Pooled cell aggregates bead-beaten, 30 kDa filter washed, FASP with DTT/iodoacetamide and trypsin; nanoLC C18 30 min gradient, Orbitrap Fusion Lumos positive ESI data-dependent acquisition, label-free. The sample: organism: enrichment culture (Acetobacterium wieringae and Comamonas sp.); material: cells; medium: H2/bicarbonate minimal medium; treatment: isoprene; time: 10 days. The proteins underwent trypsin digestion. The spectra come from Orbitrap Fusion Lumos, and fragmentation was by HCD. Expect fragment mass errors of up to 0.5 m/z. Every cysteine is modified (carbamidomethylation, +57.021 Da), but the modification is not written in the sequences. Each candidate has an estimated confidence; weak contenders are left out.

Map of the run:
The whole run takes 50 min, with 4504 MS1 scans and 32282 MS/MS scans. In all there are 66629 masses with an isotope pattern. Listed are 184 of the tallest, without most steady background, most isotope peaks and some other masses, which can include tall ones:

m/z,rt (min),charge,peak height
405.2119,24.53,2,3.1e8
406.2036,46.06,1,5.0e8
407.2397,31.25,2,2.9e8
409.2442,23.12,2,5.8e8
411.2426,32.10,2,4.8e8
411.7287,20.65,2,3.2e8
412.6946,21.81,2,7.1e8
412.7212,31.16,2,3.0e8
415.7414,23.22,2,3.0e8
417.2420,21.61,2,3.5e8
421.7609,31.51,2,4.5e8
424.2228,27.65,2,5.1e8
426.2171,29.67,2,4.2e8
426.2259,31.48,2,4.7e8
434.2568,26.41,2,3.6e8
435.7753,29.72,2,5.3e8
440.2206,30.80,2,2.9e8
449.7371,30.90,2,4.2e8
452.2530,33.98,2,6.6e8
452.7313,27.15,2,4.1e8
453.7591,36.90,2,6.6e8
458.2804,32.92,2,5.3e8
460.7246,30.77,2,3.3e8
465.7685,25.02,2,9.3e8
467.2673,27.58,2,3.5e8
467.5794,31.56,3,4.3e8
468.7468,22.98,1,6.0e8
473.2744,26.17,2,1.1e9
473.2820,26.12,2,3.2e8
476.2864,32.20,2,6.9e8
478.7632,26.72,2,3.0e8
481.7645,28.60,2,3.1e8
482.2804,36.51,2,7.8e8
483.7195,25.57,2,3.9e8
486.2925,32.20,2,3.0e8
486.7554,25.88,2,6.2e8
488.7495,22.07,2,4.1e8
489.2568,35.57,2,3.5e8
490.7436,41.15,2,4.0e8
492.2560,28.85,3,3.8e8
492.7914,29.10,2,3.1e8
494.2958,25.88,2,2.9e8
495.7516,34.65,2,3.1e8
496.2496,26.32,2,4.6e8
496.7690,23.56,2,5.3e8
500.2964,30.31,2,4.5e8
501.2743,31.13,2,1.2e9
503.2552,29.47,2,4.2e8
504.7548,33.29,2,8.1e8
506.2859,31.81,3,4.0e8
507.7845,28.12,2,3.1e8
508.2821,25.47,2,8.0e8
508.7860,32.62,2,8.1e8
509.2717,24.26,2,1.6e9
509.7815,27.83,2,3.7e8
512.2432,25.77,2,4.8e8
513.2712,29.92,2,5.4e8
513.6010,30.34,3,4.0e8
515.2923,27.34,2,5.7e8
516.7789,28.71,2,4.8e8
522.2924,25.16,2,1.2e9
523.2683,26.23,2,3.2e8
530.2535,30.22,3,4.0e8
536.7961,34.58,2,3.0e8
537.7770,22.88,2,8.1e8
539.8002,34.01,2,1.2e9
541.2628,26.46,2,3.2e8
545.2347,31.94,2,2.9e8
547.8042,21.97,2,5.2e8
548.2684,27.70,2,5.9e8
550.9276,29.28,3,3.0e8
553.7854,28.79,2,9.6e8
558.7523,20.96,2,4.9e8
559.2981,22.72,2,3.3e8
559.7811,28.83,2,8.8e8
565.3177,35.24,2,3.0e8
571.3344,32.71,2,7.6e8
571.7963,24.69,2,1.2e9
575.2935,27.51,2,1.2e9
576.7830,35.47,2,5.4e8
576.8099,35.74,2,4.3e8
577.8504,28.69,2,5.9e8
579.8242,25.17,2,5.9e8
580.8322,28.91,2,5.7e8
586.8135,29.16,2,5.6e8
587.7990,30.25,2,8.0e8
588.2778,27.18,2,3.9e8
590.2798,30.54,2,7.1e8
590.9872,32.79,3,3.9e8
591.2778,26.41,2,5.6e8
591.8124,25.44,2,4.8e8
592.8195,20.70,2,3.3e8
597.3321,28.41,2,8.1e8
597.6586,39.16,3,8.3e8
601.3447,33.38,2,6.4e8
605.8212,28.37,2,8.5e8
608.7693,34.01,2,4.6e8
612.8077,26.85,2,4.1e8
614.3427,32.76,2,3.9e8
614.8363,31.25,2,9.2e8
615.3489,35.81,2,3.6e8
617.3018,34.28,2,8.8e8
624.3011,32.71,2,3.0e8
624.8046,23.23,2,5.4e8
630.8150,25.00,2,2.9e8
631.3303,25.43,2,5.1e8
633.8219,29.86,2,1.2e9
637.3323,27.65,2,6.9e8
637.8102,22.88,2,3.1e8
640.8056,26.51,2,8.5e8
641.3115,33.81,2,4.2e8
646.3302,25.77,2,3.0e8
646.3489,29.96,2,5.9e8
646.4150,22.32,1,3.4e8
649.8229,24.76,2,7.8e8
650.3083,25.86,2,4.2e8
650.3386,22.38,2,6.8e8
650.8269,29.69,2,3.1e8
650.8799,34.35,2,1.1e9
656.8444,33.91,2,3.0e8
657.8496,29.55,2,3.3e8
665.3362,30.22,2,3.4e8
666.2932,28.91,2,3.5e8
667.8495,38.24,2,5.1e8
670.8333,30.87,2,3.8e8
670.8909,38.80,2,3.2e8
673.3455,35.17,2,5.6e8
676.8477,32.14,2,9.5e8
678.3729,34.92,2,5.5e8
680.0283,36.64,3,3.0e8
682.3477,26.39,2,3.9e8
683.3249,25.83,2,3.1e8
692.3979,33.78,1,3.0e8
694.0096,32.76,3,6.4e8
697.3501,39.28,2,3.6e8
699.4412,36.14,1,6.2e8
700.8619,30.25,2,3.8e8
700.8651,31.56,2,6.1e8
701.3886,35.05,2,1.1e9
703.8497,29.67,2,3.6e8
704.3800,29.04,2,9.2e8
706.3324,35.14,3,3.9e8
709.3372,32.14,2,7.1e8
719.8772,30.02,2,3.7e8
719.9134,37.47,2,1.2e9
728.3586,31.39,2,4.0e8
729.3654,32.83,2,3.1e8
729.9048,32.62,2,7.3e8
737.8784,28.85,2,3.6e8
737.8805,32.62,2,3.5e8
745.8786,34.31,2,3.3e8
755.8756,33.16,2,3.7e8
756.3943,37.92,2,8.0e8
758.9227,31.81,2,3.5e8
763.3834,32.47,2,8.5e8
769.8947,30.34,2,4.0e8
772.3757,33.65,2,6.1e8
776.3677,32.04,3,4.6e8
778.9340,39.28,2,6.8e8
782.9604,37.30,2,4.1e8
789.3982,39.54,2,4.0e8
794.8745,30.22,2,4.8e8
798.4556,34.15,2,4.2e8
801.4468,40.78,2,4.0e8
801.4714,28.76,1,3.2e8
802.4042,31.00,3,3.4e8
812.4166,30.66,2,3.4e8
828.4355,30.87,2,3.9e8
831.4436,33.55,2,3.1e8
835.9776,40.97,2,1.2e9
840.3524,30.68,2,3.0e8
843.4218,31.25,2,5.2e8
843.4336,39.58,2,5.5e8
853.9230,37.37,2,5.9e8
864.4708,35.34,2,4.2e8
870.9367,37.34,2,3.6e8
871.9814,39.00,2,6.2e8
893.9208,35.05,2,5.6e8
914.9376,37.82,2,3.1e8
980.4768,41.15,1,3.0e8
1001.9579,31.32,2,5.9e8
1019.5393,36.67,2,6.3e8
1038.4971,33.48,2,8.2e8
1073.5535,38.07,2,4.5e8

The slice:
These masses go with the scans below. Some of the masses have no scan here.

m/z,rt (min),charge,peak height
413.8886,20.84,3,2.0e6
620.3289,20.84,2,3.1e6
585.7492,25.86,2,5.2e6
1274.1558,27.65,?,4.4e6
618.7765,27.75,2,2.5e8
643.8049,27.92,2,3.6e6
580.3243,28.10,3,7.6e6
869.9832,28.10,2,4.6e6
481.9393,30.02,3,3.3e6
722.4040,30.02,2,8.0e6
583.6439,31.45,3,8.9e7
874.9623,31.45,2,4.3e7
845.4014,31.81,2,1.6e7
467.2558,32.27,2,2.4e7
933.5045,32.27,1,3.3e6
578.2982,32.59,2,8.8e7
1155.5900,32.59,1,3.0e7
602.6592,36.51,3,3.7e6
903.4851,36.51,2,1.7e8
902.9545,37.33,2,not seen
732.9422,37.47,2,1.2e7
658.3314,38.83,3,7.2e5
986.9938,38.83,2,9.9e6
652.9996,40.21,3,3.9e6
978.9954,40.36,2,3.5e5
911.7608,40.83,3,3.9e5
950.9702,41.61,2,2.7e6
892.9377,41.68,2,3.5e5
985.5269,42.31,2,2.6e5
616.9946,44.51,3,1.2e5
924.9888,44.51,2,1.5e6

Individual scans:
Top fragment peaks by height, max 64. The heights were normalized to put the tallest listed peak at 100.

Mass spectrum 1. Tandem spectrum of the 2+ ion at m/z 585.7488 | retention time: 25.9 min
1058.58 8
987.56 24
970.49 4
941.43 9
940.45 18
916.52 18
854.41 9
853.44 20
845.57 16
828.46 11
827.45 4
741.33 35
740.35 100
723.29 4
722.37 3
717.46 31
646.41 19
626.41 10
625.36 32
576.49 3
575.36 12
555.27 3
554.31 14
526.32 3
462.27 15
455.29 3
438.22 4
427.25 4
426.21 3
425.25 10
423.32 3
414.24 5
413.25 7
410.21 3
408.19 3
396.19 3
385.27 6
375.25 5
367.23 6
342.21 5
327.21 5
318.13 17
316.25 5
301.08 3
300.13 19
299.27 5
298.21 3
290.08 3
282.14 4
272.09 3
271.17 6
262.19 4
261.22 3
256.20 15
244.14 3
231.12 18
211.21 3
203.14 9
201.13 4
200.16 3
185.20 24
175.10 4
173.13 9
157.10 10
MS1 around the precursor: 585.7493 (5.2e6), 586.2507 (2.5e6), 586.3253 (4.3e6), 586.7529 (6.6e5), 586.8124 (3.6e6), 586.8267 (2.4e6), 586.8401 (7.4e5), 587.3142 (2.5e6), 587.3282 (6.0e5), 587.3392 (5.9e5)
Sequence: DDSIDAEYSR
Certainty: 0.99
Assigned peaks:
  157.10 y1-H2O
  175.10 y1
  203.14 a2
  231.12 b2
  244.14 y2-H2O
  262.19 y2
  290.08 a3
  300.13 b3-H2O
  318.13 b3
  408.19 y3-NH3
  413.25 b4-H2O
  425.25 y3
  426.21 y3 isotope
  427.25 y7++
  554.31 y4
  555.27 y4 isotope
  625.36 y5
  626.41 y5 isotope
  722.37 y6-H2O
  723.29 y6-NH3
  740.35 y6
  741.33 y6 isotope
  853.44 y7
  854.41 y7 isotope
  940.45 y8
  941.43 y8 isotope

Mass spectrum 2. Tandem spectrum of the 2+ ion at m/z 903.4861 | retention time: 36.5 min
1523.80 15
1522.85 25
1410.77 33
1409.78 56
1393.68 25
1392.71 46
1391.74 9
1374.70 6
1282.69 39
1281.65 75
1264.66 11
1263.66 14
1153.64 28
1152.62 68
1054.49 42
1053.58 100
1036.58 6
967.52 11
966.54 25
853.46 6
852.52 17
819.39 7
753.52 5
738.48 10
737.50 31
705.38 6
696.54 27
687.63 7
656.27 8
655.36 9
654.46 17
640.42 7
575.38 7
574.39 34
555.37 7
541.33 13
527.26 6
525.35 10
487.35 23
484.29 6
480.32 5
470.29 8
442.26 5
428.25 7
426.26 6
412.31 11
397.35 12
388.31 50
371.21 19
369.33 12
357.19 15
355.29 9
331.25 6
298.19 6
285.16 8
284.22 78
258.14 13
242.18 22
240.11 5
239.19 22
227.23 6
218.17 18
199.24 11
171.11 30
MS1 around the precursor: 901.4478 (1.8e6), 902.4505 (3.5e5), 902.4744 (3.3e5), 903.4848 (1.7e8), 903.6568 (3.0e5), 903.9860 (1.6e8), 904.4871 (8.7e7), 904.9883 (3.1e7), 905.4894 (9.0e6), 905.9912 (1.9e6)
Sequence: VAIIQEVSNDYSVGLAK
Certainty: 0.99
Assigned peaks:
  171.11 b2
  218.17 y2
  284.22 b3
  331.25 y3
  369.33 a4
  371.21 y4-NH3
  388.31 y4
  397.35 b4
  470.29 y5-NH3
  487.35 y5
  525.35 b5
  527.26 y10++
  574.39 y6
  575.38 y6 isotope
  654.46 b6
  655.36 b6 isotope
  696.54 y13-H2O++
  705.38 y13++
  737.50 y7
  738.48 y7 isotope
  753.52 b7
  852.52 y8
  853.46 y8 isotope
  966.54 y9
  967.52 y9 isotope
  1036.58 y10-NH3
  1053.58 y10
  1054.49 y10 isotope
  1152.62 y11
  1153.64 y11 isotope
  1263.66 y12-H2O
  1281.65 y12
  1282.69 y12 isotope
  1391.74 y13-H2O
  1392.71 y13-NH3
  1393.68 y13-NH3 isotope
  1409.78 y13
  1410.77 y13 isotope
  1522.85 y14
  1523.80 y14 isotope

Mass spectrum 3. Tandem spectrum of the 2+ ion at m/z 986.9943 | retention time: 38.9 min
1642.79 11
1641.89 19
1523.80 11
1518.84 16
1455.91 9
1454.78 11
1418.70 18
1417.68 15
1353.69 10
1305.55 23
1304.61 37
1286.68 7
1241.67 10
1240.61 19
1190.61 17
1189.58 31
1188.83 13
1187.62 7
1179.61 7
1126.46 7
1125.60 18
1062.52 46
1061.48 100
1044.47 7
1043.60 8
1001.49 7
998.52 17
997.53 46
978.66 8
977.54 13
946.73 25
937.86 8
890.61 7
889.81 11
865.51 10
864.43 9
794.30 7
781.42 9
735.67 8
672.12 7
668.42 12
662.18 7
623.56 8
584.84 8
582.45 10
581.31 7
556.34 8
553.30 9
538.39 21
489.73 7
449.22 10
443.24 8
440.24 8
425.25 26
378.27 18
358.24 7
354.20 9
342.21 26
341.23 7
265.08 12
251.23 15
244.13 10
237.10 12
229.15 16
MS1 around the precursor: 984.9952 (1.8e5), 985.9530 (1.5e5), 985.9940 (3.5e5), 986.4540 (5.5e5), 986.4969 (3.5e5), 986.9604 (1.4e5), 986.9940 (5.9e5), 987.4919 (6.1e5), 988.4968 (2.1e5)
Sequence: IDLLTIDGAPGGTGM[Oxidation]SPWR
Certainty: 0.90
Assigned peaks:
  229.15 b2
  342.21 b3
  440.24 y3-H2O
  538.39 b5-H2O
  556.34 b5
  1061.48 y10
  1062.52 y10 isotope
  1189.58 y12
  1190.61 y12 isotope
  1286.68 y13-H2O
  1304.61 y13
  1305.55 y13 isotope
  1417.68 y14
  1518.84 y15

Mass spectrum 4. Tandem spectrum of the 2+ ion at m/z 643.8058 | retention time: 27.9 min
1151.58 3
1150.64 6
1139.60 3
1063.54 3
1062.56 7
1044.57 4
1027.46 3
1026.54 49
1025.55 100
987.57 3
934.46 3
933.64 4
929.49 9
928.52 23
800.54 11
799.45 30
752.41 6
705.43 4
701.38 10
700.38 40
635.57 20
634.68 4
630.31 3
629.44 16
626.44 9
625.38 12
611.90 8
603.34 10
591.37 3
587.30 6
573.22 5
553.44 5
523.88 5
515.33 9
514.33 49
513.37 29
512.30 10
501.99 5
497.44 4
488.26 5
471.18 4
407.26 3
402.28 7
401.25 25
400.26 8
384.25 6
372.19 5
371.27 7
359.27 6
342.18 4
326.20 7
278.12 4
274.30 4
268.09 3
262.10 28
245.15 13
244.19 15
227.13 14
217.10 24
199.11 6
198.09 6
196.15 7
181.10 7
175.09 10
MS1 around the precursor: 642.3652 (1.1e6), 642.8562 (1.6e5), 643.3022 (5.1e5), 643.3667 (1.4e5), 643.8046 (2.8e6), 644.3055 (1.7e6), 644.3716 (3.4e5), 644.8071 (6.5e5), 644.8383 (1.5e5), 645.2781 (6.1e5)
Sequence: M[Oxidation]NPEVADIPER
Certainty: 0.99
Assigned peaks:
  175.09 y1
  244.19 b2-H2O
  262.10 b2
  342.18 b3-NH3
  359.27 b3
  384.25 y3-NH3
  400.26 y7++
  401.25 y3
  402.28 y3 isotope
  471.18 b4-NH3
  488.26 b4
  513.37 y9++
  514.33 y4
  515.33 y4 isotope
  587.30 b5
  629.44 y5
  635.57 p-NH3++
  700.38 y6
  701.38 y6 isotope
  799.45 y7
  800.54 y7 isotope
  928.52 y8
  929.49 y8 isotope
  1025.55 y9
  1026.54 y9 isotope
  1139.60 y10

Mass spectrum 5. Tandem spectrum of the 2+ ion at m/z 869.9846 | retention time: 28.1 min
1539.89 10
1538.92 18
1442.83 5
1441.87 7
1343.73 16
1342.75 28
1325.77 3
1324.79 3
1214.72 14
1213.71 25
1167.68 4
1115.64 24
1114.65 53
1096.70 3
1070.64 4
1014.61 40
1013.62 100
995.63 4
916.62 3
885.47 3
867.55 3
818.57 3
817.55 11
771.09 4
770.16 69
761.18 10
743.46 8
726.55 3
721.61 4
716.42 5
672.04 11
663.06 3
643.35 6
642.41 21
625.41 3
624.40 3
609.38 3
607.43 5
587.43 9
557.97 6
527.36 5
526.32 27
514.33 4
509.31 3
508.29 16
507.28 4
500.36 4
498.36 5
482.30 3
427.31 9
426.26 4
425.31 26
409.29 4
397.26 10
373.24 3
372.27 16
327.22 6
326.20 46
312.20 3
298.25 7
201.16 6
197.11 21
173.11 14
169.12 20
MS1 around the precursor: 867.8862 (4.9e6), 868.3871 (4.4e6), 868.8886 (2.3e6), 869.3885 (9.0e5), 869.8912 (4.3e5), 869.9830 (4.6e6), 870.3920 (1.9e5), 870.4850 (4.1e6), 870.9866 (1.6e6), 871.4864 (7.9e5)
Sequence: TVPVEVTPVTESKPQK
Certainty: 0.99
Assigned peaks:
  173.11 a2
  201.16 b2
  298.25 b3
  372.27 y3
  373.24 y3 isotope
  397.26 b4
  482.30 y4-H2O
  498.36 a5
  500.36 y4
  507.28 y9++
  508.29 b5-H2O
  526.32 b5
  527.36 b5 isotope
  557.97 y10++
  587.43 y5
  607.43 b6-H2O
  625.41 b6
  672.04 y12++
  716.42 y6
  721.61 y13++
  726.55 b7
  761.18 y14-H2O++
  770.16 y14++
  817.55 y7
  818.57 y7 isotope
  916.62 y8
  1013.62 y9
  1014.61 y9 isotope
  1096.70 y10-H2O
  1114.65 y10
  1115.64 y10 isotope
  1213.71 y11
  1214.72 y11 isotope
  1324.79 y12-H2O
  1342.75 y12
  1343.73 y12 isotope
  1441.87 y13
  1442.83 y13 isotope
  1538.92 y14
  1539.89 y14 isotope

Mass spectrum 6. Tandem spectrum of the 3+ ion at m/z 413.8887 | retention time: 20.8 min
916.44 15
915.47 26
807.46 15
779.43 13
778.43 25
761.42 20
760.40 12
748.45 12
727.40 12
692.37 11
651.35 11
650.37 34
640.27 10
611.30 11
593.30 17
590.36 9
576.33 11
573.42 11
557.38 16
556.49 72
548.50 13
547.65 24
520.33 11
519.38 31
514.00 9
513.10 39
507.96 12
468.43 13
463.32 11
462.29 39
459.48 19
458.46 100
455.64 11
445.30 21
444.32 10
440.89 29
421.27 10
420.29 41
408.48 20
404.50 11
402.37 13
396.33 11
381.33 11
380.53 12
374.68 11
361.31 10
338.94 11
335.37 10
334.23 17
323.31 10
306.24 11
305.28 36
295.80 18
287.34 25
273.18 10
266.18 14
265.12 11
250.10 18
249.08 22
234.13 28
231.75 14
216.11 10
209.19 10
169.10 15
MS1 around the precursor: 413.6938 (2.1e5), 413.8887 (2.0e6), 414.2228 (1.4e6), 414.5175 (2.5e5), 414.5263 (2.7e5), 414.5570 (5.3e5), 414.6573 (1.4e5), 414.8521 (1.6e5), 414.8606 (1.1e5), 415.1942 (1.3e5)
Sequence: KPVHQMVDASK
Certainty: 0.99
Assigned peaks:
  209.19 b2-NH3
  231.75 b4++
  234.13 y2
  295.80 b5++
  305.28 y3
  361.31 b6++
  420.29 y4
  421.27 y4 isotope
  444.32 b4-H2O
  445.30 b4-NH3
  458.46 y8++
  462.29 b4
  463.32 b4 isotope
  468.43 b8++
  507.96 y9++
  519.38 y5
  520.33 y5 isotope
  556.49 y10++
  590.36 b5
  650.37 y6
  651.35 y6 isotope
  778.43 y7
  779.43 y7 isotope
  915.47 y8
  916.44 y8 isotope

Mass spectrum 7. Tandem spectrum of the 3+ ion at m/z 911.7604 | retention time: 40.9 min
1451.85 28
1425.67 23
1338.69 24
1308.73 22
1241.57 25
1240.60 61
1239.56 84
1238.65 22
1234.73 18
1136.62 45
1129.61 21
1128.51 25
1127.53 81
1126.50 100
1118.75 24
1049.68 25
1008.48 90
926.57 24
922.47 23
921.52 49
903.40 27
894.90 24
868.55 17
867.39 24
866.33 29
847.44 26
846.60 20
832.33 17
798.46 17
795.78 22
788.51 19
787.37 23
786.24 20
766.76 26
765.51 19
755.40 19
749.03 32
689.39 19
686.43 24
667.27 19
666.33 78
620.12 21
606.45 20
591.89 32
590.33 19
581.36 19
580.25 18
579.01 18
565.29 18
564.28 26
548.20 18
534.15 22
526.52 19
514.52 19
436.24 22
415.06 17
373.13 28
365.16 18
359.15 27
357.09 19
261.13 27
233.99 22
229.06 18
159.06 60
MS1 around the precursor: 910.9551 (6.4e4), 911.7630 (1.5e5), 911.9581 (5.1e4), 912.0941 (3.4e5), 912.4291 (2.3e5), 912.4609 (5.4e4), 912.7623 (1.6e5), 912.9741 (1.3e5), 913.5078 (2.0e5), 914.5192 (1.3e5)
Sequence: AGWVEHDAMEIWATQSGVVTEAMSK
Certainty: 0.99
Assigned peaks:
  159.06 immonium W
  365.16 y3
  436.24 y4
  565.29 y5
  666.33 y6
  667.27 y6 isotope
  749.03 b13++
  765.51 y7
  847.44 y8-NH3
  866.33 b8
  921.52 y9
  922.47 y9 isotope
  926.57 b17-H2O++
  1008.48 y10
  1126.50 b10
  1127.53 b10 isotope
  1136.62 y11
  1239.56 b11
  1240.60 b11 isotope
  1308.73 y13
  1425.67 b12

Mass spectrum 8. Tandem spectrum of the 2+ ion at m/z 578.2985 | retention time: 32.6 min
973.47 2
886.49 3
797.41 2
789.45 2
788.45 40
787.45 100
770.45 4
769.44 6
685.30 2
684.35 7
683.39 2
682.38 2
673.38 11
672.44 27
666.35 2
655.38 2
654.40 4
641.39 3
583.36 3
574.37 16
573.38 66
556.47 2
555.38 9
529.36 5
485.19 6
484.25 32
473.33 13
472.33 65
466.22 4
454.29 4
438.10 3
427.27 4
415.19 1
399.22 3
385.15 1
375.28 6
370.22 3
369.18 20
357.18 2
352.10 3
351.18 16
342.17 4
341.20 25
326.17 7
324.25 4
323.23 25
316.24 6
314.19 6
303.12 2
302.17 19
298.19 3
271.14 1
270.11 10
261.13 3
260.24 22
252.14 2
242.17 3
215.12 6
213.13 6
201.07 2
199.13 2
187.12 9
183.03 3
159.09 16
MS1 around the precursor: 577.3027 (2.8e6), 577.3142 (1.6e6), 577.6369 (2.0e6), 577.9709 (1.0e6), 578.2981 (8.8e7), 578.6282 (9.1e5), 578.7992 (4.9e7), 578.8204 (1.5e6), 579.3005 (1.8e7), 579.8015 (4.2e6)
Sequence: [Gln->pyro-Glu]-QASVDVTPDLK
Certainty: 0.99
Assigned peaks:
  183.03 b2
  252.14 b3-H2O
  260.24 y2
  270.11 b3
  341.20 a4
  351.18 b4-H2O
  369.18 b4
  370.22 b4 isotope
  375.28 y3
  454.29 y4-H2O
  466.22 b5-H2O
  472.33 y4
  473.33 y4 isotope
  484.25 b5
  485.19 b5 isotope
  555.38 y5-H2O
  556.47 y5-H2O isotope
  573.38 y5
  574.37 y5 isotope
  583.36 b6
  654.40 y6-H2O
  666.35 b7-H2O
  672.44 y6
  673.38 y6 isotope
  684.35 b7
  685.30 b7 isotope
  769.44 y7-H2O
  787.45 y7
  788.45 y7 isotope
  886.49 y8

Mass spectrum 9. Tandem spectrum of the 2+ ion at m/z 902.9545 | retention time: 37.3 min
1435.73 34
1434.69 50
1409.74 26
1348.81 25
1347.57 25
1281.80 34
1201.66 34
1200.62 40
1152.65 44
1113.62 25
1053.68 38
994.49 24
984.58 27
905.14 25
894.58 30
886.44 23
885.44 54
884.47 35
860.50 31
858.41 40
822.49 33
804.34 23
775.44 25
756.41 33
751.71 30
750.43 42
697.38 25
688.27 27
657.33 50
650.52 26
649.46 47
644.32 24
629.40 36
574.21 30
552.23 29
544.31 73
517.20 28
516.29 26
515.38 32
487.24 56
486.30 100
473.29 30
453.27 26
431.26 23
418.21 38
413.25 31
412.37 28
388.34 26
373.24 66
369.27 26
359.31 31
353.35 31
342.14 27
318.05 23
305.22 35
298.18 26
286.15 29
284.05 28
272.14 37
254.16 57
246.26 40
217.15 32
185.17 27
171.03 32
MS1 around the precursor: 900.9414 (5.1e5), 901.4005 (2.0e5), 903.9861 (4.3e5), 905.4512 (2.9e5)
Sequence: GITVSFSEYATYPEIK
Certainty: 0.99
Assigned peaks:
  171.03 b2
  254.16 b3-H2O
  272.14 b3
  486.30 y4
  649.46 y5
  650.52 y5 isotope
  750.43 y6
  984.58 y8 or b9
  1113.62 y9
  1200.62 y10
  1201.66 y10 isotope
  1347.57 y11
  1434.69 y12
  1435.73 y12 isotope

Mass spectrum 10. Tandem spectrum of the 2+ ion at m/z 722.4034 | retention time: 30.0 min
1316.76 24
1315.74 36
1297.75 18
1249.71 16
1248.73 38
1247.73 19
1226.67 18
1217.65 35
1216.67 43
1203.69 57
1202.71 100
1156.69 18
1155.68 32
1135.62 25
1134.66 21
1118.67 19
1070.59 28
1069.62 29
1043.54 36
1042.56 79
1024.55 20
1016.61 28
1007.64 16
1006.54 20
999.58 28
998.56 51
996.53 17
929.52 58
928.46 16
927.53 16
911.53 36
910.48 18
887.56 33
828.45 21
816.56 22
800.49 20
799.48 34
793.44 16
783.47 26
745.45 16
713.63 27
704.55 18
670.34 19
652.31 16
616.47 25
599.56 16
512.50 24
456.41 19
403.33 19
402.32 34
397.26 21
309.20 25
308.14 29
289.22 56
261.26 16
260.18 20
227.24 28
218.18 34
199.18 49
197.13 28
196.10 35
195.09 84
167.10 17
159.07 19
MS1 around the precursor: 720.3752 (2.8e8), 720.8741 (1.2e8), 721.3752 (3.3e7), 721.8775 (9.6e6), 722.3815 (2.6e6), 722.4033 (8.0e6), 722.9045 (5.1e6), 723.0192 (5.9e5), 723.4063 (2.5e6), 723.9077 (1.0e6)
Sequence: KIGEEAAETIIAAK
Certainty: 0.99
Assigned peaks:
  218.18 y2
  289.22 y3
  402.32 y4
  616.47 y6
  713.63 p-H2O++
  745.45 y7
  816.56 y8
  828.45 b8
  887.56 y9
  929.52 b9
  1016.61 y10
  1024.55 b10-H2O
  1042.56 b10
  1043.54 b10 isotope
  1155.68 b11
  1156.69 b11 isotope
  1202.71 y12
  1203.69 y12 isotope
  1226.67 b12
  1297.75 b13
  1315.74 y13
  1316.76 y13 isotope

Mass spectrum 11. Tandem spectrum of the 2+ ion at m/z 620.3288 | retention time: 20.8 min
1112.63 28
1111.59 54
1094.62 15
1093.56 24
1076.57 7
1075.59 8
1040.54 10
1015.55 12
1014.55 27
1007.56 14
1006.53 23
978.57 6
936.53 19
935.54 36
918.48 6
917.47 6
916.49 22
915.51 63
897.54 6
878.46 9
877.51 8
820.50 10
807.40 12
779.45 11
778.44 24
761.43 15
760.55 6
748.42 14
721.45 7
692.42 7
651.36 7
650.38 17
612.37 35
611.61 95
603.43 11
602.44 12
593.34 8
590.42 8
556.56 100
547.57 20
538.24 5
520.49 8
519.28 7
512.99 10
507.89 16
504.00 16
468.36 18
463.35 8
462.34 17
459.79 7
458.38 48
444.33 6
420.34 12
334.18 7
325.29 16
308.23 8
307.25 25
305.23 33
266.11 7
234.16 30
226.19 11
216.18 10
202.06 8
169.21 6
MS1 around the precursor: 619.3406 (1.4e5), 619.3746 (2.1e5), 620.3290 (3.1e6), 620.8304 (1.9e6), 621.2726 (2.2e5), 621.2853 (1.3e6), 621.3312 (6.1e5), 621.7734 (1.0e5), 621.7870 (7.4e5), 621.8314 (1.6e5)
The same neutral mass as scan 6, at another charge and at about the same time. Recurring here: that scan's y4, y5, y6, y7, y8, y8++, y9++ and y10++.
Sequence: KPVHQMVDASK
Certainty: 0.99
Assigned peaks:
  216.18 y2-H2O
  226.19 b2
  234.16 y2
  305.23 y3
  307.25 b3-H2O
  325.29 b3
  420.34 y4
  444.33 b4-H2O
  458.38 y8++
  462.34 b4
  468.36 b8++
  504.00 b9++
  507.89 y9++
  519.28 y5
  547.57 b10++ or y10-H2O++
  556.56 y10++
  590.42 b5
  611.61 p-H2O++
  650.38 y6
  651.36 y6 isotope
  721.45 b6
  760.55 y7-H2O
  761.43 y7-NH3
  778.44 y7
  779.45 y7 isotope
  820.50 b7
  897.54 y8-H2O
  915.51 y8
  916.49 y8 isotope
  935.54 b8
  936.53 b8 isotope
  978.57 a9
  1006.53 b9
  1007.56 b9 isotope
  1014.55 y9
  1015.55 y9 isotope
  1075.59 b10-H2O
  1093.56 b10
  1111.59 y10
  1112.63 y10 isotope

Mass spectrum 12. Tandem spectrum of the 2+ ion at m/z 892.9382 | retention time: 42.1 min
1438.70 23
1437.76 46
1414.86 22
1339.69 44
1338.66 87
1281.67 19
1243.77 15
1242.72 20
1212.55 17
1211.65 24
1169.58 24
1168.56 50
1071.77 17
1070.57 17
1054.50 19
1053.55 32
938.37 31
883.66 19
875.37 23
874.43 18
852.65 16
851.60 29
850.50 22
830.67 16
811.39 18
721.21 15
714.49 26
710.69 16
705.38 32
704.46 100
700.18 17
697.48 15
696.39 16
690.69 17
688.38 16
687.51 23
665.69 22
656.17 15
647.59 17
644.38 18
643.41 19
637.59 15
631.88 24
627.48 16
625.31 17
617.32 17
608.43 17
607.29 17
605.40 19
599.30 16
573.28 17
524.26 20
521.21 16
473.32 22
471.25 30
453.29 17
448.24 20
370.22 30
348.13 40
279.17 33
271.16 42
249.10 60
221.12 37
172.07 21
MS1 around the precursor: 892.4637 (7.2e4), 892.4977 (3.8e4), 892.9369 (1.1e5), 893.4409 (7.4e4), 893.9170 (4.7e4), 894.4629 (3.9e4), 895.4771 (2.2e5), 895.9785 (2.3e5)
Sequence: TFVVGLDDSFPPMGFR
Certainty: 0.99
Assigned peaks:
  221.12 a2
  249.10 b2
  348.13 b3
  599.30 b6-H2O
  607.29 y5
  617.32 b6
  704.46 y6
  705.38 y6 isotope
  714.49 b7-H2O
  851.60 y7
  852.65 y7 isotope
  938.37 y8
  1053.55 y9
  1054.50 y9 isotope
  1168.56 y10
  1169.58 y10 isotope
  1281.67 y11
  1338.66 y12
  1339.69 y12 isotope
  1437.76 y13
  1438.70 y13 isotope

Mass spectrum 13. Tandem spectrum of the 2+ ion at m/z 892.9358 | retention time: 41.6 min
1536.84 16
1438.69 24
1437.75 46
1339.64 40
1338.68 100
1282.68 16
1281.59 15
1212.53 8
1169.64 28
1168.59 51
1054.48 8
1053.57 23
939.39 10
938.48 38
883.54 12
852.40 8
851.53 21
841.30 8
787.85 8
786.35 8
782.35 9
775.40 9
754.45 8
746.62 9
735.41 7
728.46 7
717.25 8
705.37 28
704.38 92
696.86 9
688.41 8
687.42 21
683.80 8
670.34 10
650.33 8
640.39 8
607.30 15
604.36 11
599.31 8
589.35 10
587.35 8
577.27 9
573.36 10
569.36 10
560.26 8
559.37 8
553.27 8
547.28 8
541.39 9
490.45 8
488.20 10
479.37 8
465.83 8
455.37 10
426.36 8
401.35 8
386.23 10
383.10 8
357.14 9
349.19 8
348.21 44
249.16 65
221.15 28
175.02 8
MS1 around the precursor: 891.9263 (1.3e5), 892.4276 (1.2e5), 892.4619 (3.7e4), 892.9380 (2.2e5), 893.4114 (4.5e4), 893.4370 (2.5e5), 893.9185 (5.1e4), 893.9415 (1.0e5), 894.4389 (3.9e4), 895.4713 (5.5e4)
Same precursor as scan 12 and at about the same time. Shared peaks include scan 12's y6, y7, y8, y9, y10, y11, y12 and y13.
Sequence: TFVVGLDDSFPPMGFR
Certainty: 0.99
Assigned peaks:
  175.02 y1
  221.15 a2
  249.16 b2
  348.21 b3
  589.35 y5-H2O or a6
  599.31 b6-H2O
  607.30 y5
  687.42 y6-NH3
  688.41 y6-NH3 isotope
  704.38 y6
  705.37 y6 isotope
  851.53 y7
  852.40 y7 isotope
  938.48 y8
  939.39 y8 isotope
  1053.57 y9
  1054.48 y9 isotope
  1168.59 y10
  1169.64 y10 isotope
  1281.59 y11
  1338.68 y12
  1339.64 y12 isotope
  1437.75 y13
  1438.69 y13 isotope
  1536.84 y14

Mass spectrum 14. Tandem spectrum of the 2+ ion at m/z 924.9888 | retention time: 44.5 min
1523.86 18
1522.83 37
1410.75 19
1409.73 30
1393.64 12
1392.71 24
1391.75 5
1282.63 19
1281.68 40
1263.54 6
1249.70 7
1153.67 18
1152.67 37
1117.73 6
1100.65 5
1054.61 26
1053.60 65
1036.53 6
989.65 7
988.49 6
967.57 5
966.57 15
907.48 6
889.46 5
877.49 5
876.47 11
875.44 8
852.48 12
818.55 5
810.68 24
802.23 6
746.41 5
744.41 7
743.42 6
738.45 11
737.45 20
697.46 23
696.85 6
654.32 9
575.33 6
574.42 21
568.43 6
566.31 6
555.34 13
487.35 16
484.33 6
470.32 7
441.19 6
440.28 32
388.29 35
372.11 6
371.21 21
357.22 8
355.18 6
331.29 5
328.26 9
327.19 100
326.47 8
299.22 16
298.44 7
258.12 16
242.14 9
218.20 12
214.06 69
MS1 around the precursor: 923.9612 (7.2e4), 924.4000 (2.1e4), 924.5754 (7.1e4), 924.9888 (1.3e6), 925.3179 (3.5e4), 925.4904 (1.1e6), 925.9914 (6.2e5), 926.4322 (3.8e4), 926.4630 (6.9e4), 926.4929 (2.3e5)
Against scan 2, the neutral mass is about 43.01 Da heavier. Shared peaks include scan 2's y7, y8, y9, y10, y11, y12, y13 and y14. Shifted by that mass: scan 2's b2 to 214.06, b3 to 327.19, b4 to 440.28, b5 to 568.43, b6 to 697.46.
Sequence: [Carbamyl]-VAIIQEVSNDYSVGLAK
Certainty: 0.85
Assigned peaks:
  214.06 b2
  218.20 y2
  299.22 a3
  327.19 b3
  331.29 y3
  371.21 y4-NH3
  372.11 y4-NH3 isotope
  388.29 y4
  440.28 b4
  441.19 b4 isotope
  470.32 y5-NH3
  487.35 y5
  568.43 b5
  574.42 y6
  575.33 y6 isotope
  697.46 b6
  737.45 y7
  738.45 y7 isotope
  818.55 y15++
  852.48 y8
  966.57 y9
  967.57 y9 isotope
  1036.53 y10-NH3
  1053.60 y10
  1054.61 y10 isotope
  1152.67 y11
  1153.67 y11 isotope
  1281.68 y12
  1282.63 y12 isotope
  1391.75 y13-H2O
  1392.71 y13-NH3
  1393.64 y13-NH3 isotope
  1409.73 y13
  1410.75 y13 isotope
  1522.83 y14
  1523.86 y14 isotope

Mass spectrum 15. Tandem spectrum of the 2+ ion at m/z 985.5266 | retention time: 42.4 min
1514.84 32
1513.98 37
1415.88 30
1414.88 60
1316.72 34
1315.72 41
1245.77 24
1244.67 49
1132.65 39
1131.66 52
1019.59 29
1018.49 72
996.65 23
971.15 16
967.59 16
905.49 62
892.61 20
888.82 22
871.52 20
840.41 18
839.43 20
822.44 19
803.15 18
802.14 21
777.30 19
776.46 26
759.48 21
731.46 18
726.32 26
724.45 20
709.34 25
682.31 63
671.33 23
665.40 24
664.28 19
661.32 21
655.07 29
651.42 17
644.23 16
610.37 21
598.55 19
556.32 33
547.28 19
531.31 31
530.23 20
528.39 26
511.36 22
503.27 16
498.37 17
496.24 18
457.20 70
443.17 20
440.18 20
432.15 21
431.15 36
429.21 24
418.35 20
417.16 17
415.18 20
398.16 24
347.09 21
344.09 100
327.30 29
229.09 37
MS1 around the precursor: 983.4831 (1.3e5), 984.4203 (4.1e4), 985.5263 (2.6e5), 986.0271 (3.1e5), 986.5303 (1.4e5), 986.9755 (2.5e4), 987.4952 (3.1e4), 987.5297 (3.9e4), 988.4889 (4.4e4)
Sequence: NNDIVVALLLEDNEATVK
Certainty: 0.99
Assigned peaks:
  229.09 b2
  344.09 b3
  347.09 y3
  418.35 y4
  429.21 a4
  440.18 b4-NH3
  457.20 b4
  528.39 a5
  530.23 y5-NH3
  547.28 y5
  556.32 b5
  644.23 y6-NH3
  661.32 y6
  709.34 b7-NH3
  726.32 b7
  776.46 y7
  822.44 b8-NH3
  839.43 b8
  871.52 y16++
  905.49 y8
  1018.49 y9
  1019.59 y9 isotope
  1131.66 y10
  1132.65 y10 isotope
  1244.67 y11
  1245.77 y11 isotope
  1315.72 y12
  1316.72 y12 isotope
  1414.88 y13
  1415.88 y13 isotope
  1513.98 y14
  1514.84 y14 isotope

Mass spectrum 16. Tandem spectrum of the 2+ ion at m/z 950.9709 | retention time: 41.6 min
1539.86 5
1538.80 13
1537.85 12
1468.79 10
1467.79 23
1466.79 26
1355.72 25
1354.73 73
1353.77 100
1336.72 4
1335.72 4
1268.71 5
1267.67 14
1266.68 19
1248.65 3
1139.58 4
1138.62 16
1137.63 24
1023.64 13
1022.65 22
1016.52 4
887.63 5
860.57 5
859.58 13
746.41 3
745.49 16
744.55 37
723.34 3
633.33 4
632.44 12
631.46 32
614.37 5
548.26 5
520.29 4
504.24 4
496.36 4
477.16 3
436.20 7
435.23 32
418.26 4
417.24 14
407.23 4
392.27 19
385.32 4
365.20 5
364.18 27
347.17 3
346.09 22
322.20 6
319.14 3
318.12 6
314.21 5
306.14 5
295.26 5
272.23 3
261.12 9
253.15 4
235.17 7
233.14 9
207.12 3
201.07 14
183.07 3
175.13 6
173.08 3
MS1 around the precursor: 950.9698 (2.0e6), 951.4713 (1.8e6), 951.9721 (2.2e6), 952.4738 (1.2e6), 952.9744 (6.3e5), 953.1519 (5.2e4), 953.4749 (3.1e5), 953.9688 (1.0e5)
Sequence: EAYAISEDYDLPVLFR
Certainty: 0.99
Assigned peaks:
  173.08 a2
  175.13 y1
  183.07 b2-H2O
  201.07 b2
  322.20 y2
  346.09 b3-H2O
  364.18 b3
  365.20 b3 isotope
  407.23 a4
  417.24 b4-H2O
  435.23 b4 or y3
  520.29 a5
  548.26 b5
  614.37 y5-NH3
  631.46 y5
  632.44 y5 isotope
  744.55 y6
  745.49 y6 isotope
  859.58 y7
  860.57 y7 isotope
  1022.65 y8
  1023.64 y8 isotope
  1137.63 y9
  1138.62 y9 isotope
  1248.65 y10-H2O
  1266.68 y10
  1267.67 y10 isotope
  1335.72 y11-H2O
  1336.72 y11-NH3
  1353.77 y11
  1354.73 y11 isotope
  1466.79 y12
  1467.79 y12 isotope
  1537.85 y13
  1538.80 y13 isotope

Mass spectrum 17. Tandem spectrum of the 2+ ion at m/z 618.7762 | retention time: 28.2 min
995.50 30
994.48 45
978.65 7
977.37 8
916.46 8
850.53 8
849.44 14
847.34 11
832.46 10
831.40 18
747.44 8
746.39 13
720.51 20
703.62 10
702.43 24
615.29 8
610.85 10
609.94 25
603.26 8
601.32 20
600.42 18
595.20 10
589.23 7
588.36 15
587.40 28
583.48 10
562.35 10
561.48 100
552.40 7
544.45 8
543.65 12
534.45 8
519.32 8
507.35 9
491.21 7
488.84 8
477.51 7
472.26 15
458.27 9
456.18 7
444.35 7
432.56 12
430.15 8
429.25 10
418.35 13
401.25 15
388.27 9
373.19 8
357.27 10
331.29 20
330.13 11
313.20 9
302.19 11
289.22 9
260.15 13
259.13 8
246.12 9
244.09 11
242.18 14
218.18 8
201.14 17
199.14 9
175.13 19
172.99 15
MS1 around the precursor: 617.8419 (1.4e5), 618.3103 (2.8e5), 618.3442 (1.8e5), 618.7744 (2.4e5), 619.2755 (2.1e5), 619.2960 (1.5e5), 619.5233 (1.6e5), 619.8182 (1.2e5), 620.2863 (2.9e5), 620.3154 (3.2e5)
Sequence: none found

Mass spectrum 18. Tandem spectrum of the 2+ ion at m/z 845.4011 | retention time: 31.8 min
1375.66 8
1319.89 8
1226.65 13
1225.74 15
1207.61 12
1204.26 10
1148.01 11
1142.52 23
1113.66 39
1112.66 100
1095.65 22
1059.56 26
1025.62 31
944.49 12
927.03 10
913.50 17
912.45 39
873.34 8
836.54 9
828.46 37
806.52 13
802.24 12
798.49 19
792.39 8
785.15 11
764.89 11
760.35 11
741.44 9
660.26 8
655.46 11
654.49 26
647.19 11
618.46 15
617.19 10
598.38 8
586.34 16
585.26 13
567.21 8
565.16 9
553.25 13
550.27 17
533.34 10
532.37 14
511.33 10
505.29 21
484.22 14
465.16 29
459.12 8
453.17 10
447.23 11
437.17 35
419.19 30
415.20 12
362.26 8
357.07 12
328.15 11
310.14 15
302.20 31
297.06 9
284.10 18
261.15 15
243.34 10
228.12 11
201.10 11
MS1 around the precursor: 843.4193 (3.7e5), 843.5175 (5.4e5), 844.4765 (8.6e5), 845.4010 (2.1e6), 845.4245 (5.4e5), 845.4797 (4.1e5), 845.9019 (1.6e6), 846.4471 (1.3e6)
Sequence: EGDYISLNGSTGSVYK
Certainty: 0.99
Assigned peaks:
  284.10 b3-H2O
  302.20 b3
  310.14 y2
  437.17 a4
  447.23 b4-H2O
  465.16 b4
  550.27 a5
  553.25 y5
  654.49 y6
  655.46 y6 isotope
  741.44 y7
  760.35 b7-H2O
  798.49 y8
  836.54 p-H2O++
  912.45 y9
  913.50 y9 isotope
  1025.62 y10
  1095.65 y11-NH3
  1112.66 y11
  1113.66 y11 isotope
  1225.74 y12
  1226.65 y12 isotope

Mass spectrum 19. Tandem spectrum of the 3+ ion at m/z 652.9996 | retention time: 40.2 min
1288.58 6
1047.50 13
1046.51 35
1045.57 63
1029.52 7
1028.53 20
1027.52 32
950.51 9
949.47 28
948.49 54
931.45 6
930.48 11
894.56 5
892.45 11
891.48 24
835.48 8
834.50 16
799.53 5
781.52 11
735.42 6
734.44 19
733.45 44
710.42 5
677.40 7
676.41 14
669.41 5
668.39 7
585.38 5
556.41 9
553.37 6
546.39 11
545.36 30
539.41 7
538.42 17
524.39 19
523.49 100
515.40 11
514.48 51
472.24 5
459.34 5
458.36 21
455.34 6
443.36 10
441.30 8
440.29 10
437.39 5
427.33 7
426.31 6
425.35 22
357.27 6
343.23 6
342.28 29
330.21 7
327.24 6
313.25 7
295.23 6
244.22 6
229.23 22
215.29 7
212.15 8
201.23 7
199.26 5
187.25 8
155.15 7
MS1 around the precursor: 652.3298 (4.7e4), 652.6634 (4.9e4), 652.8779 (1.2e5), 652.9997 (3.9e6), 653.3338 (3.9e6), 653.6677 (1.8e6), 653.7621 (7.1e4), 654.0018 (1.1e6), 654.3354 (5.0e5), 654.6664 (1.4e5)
Relative to scan 3, this peptide measures about 16.00 Da lighter. Recurring here: scan 3's b2, b3 and b5. Moved by the same mass: scan 3's y10 to 1045.57, y13 to 1288.58.
Sequence: IDLLTIDGAPGGTGMSPWR
Certainty: 0.99
Assigned peaks:
  201.23 a2
  212.15 b2-NH3
  229.23 b2
  342.28 b3
  427.33 a4
  437.39 b4-H2O
  440.29 y3-H2O
  455.34 b4
  458.36 y3
  459.34 y3 isotope
  514.48 y10-H2O++
  523.49 y10++
  538.42 b5-H2O
  539.41 b5-H2O isotope
  545.36 y4
  546.39 y4 isotope
  553.37 b12-H2O++
  556.41 b5
  676.41 y5
  677.40 y5 isotope
  733.45 y6
  734.44 y6 isotope
  834.50 y7
  835.48 y7 isotope
  891.48 y8
  892.45 y8 isotope
  894.56 b9-H2O
  930.48 y9-H2O
  948.49 y9
  949.47 y9 isotope
  1045.57 y10
  1046.51 y10 isotope
  1288.58 y13

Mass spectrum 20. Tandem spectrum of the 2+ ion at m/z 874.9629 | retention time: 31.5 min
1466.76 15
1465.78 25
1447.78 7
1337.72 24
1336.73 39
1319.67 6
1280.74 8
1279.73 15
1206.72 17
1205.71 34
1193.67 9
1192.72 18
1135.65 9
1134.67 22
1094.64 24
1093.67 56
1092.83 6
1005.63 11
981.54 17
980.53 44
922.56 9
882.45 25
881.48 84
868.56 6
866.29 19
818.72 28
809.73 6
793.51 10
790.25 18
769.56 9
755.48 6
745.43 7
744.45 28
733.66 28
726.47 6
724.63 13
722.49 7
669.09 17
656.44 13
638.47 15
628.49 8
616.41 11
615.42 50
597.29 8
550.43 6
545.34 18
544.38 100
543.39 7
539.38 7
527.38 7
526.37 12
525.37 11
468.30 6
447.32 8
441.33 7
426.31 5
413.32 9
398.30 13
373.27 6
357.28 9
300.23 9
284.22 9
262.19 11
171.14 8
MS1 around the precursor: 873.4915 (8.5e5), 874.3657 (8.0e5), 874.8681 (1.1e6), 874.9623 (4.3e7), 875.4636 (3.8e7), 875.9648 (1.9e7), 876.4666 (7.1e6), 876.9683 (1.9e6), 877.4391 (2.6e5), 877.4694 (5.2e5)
Sequence: IGIEGSVLVHEAPGQDK
Certainty: 0.99
Assigned peaks:
  171.14 b2
  262.19 y2
  284.22 b3
  373.27 y3-NH3
  413.32 b4
  441.33 y8++
  447.32 y4
  526.37 y5-H2O
  539.38 b6-H2O
  544.38 y5
  545.34 y5 isotope
  597.29 y6-H2O or y11++
  615.42 y6
  616.41 y6 isotope
  628.49 a7
  638.47 b7-H2O
  656.44 b7
  669.09 y13++
  726.47 y7-H2O
  733.66 y14++
  744.45 y7
  745.43 y7 isotope
  769.56 b8
  790.25 y15++
  818.72 y16++
  866.29 p-H2O++
  868.56 b9
  881.48 y8
  882.45 y8 isotope
  980.53 y9
  981.54 y9 isotope
  1005.63 b10
  1093.67 y10
  1094.64 y10 isotope
  1134.67 b11
  1135.65 b11 isotope
  1192.72 y11
  1193.67 y11 isotope
  1205.71 b12
  1206.72 b12 isotope
  1279.73 y12
  1280.74 y12 isotope
  1319.67 y13-NH3
  1336.73 y13
  1337.72 y13 isotope
  1447.78 y14-H2O
  1465.78 y14
  1466.76 y14 isotope

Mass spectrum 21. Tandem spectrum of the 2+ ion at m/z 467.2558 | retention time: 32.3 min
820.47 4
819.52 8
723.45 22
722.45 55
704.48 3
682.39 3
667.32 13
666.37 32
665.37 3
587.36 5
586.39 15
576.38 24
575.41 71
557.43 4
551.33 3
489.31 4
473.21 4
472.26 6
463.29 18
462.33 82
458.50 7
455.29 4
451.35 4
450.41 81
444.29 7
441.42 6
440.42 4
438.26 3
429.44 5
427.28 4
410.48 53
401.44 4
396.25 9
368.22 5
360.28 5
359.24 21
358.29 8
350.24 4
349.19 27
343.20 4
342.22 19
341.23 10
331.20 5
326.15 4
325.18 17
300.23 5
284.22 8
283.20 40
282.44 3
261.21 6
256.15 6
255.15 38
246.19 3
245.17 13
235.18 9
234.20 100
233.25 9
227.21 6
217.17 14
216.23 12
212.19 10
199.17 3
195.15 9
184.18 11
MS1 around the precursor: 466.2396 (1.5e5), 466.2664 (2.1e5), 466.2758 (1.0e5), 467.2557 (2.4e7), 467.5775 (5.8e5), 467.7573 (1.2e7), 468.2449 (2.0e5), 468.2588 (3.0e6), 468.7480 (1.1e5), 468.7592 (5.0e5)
Sequence: NPFILDSK
Certainty: 0.99
Assigned peaks:
  184.18 a2
  195.15 b2-NH3
  212.19 b2
  216.23 y2-H2O
  217.17 y2-NH3
  234.20 y2
  341.23 b3-H2O
  342.22 b3-NH3
  349.19 y3
  350.24 y3 isotope
  359.24 b3
  360.28 b3 isotope
  410.48 y7++
  455.29 b4-NH3
  462.33 y4
  463.29 y4 isotope
  472.26 b4
  575.41 y5
  576.38 y5 isotope
  682.39 b6-H2O
  704.48 y6-H2O
  722.45 y6
  723.45 y6 isotope
  819.52 y7
  820.47 y7 isotope

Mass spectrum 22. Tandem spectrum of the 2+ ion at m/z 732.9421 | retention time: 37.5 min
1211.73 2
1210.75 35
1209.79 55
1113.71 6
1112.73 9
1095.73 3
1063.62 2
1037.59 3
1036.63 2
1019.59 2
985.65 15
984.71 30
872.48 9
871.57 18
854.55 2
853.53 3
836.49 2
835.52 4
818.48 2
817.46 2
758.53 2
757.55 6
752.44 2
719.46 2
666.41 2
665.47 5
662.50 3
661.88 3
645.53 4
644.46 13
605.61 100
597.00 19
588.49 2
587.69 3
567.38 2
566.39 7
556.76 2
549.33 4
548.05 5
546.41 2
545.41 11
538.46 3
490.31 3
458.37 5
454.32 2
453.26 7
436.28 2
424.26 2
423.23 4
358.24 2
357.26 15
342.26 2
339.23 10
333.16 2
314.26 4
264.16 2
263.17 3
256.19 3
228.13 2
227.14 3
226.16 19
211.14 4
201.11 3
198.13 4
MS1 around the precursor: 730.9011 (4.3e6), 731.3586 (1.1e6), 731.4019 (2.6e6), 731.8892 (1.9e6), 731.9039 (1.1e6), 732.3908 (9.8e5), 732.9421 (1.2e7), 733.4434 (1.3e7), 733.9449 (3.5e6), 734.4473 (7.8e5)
Sequence: AAIPQLNIVSTPLK
Certainty: 0.99
Assigned peaks:
  256.19 b3
  339.23 y3-H2O
  357.26 y3
  358.24 y3 isotope
  453.26 a5
  458.37 y4
  545.41 y5
  546.41 y5 isotope
  566.39 a6
  605.61 y11++
  644.46 y6
  645.53 y6 isotope
  757.55 y7
  758.53 y7 isotope
  853.53 y8-H2O
  871.57 y8
  872.48 y8 isotope
  984.71 y9
  985.65 y9 isotope
  1095.73 y10-NH3
  1112.73 y10
  1113.71 y10 isotope
  1209.79 y11
  1210.75 y11 isotope

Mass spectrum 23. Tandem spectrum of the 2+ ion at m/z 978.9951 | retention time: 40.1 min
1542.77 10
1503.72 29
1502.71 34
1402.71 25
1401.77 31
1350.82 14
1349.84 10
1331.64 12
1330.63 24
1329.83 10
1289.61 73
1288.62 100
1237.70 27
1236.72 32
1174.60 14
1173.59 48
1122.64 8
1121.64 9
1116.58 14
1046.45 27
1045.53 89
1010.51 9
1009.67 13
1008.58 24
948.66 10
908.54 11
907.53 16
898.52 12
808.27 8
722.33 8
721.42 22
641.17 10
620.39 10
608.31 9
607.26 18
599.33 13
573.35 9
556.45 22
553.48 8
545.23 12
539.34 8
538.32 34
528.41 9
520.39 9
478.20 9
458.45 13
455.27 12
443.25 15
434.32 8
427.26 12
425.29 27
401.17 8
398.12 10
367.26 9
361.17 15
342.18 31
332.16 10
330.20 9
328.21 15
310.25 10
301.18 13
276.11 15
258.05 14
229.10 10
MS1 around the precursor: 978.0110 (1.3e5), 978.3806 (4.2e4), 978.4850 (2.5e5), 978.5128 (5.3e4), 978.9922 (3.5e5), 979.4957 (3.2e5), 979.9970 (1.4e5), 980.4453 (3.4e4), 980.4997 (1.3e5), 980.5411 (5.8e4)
The same neutral mass as scan 19, at another charge and at about the same time. Recurring here: scan 19's b2, b3, b4, b5, y4, y10 and y13.
Sequence: IDLLTIDGAPGGTGMSPWR
Certainty: 0.99
Assigned peaks:
  229.10 b2
  342.18 b3
  361.17 y2
  427.26 a4
  455.27 b4
  528.41 a5
  538.32 b5-H2O
  539.34 b5-H2O isotope
  545.23 y4
  556.45 b5
  1045.53 y10
  1046.45 y10 isotope
  1116.58 y11
  1173.59 y12
  1174.60 y12 isotope
  1288.62 y13
  1289.61 y13 isotope
  1401.77 y14
  1402.71 y14 isotope
  1502.71 y15
  1503.72 y15 isotope

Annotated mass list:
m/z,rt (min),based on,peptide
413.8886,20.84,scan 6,KPVHQMVDASK
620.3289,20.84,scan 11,KPVHQMVDASK
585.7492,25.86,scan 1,DDSIDAEYSR
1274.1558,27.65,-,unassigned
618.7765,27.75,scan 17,unassigned
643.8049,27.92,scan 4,M[Oxidation]NPEVADIPER
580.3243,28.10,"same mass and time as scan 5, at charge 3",TVPVEVTPVTESKPQK
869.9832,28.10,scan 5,TVPVEVTPVTESKPQK
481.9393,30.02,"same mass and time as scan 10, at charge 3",KIGEEAAETIIAAK
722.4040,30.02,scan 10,KIGEEAAETIIAAK
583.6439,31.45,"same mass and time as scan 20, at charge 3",IGIEGSVLVHEAPGQDK
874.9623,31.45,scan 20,IGIEGSVLVHEAPGQDK
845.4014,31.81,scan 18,EGDYISLNGSTGSVYK
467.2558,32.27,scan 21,NPFILDSK
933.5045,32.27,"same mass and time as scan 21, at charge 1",NPFILDSK
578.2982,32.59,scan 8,[Gln->pyro-Glu]-QASVDVTPDLK
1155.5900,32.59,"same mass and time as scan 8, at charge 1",[Gln->pyro-Glu]-QASVDVTPDLK
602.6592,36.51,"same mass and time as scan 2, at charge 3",VAIIQEVSNDYSVGLAK
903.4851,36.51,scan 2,VAIIQEVSNDYSVGLAK
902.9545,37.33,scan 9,GITVSFSEYATYPEIK
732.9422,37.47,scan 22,AAIPQLNIVSTPLK
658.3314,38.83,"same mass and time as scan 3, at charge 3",IDLLTIDGAPGGTGM[Oxidation]SPWR
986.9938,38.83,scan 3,IDLLTIDGAPGGTGM[Oxidation]SPWR
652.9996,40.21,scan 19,IDLLTIDGAPGGTGMSPWR
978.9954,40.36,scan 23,IDLLTIDGAPGGTGMSPWR
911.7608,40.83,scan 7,AGWVEHDAMEIWATQSGVVTEAMSK
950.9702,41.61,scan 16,EAYAISEDYDLPVLFR
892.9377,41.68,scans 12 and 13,TFVVGLDDSFPPMGFR
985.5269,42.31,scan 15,NNDIVVALLLEDNEATVK
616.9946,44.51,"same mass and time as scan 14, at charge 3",[Carbamyl]-VAIIQEVSNDYSVGLAK
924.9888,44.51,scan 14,[Carbamyl]-VAIIQEVSNDYSVGLAK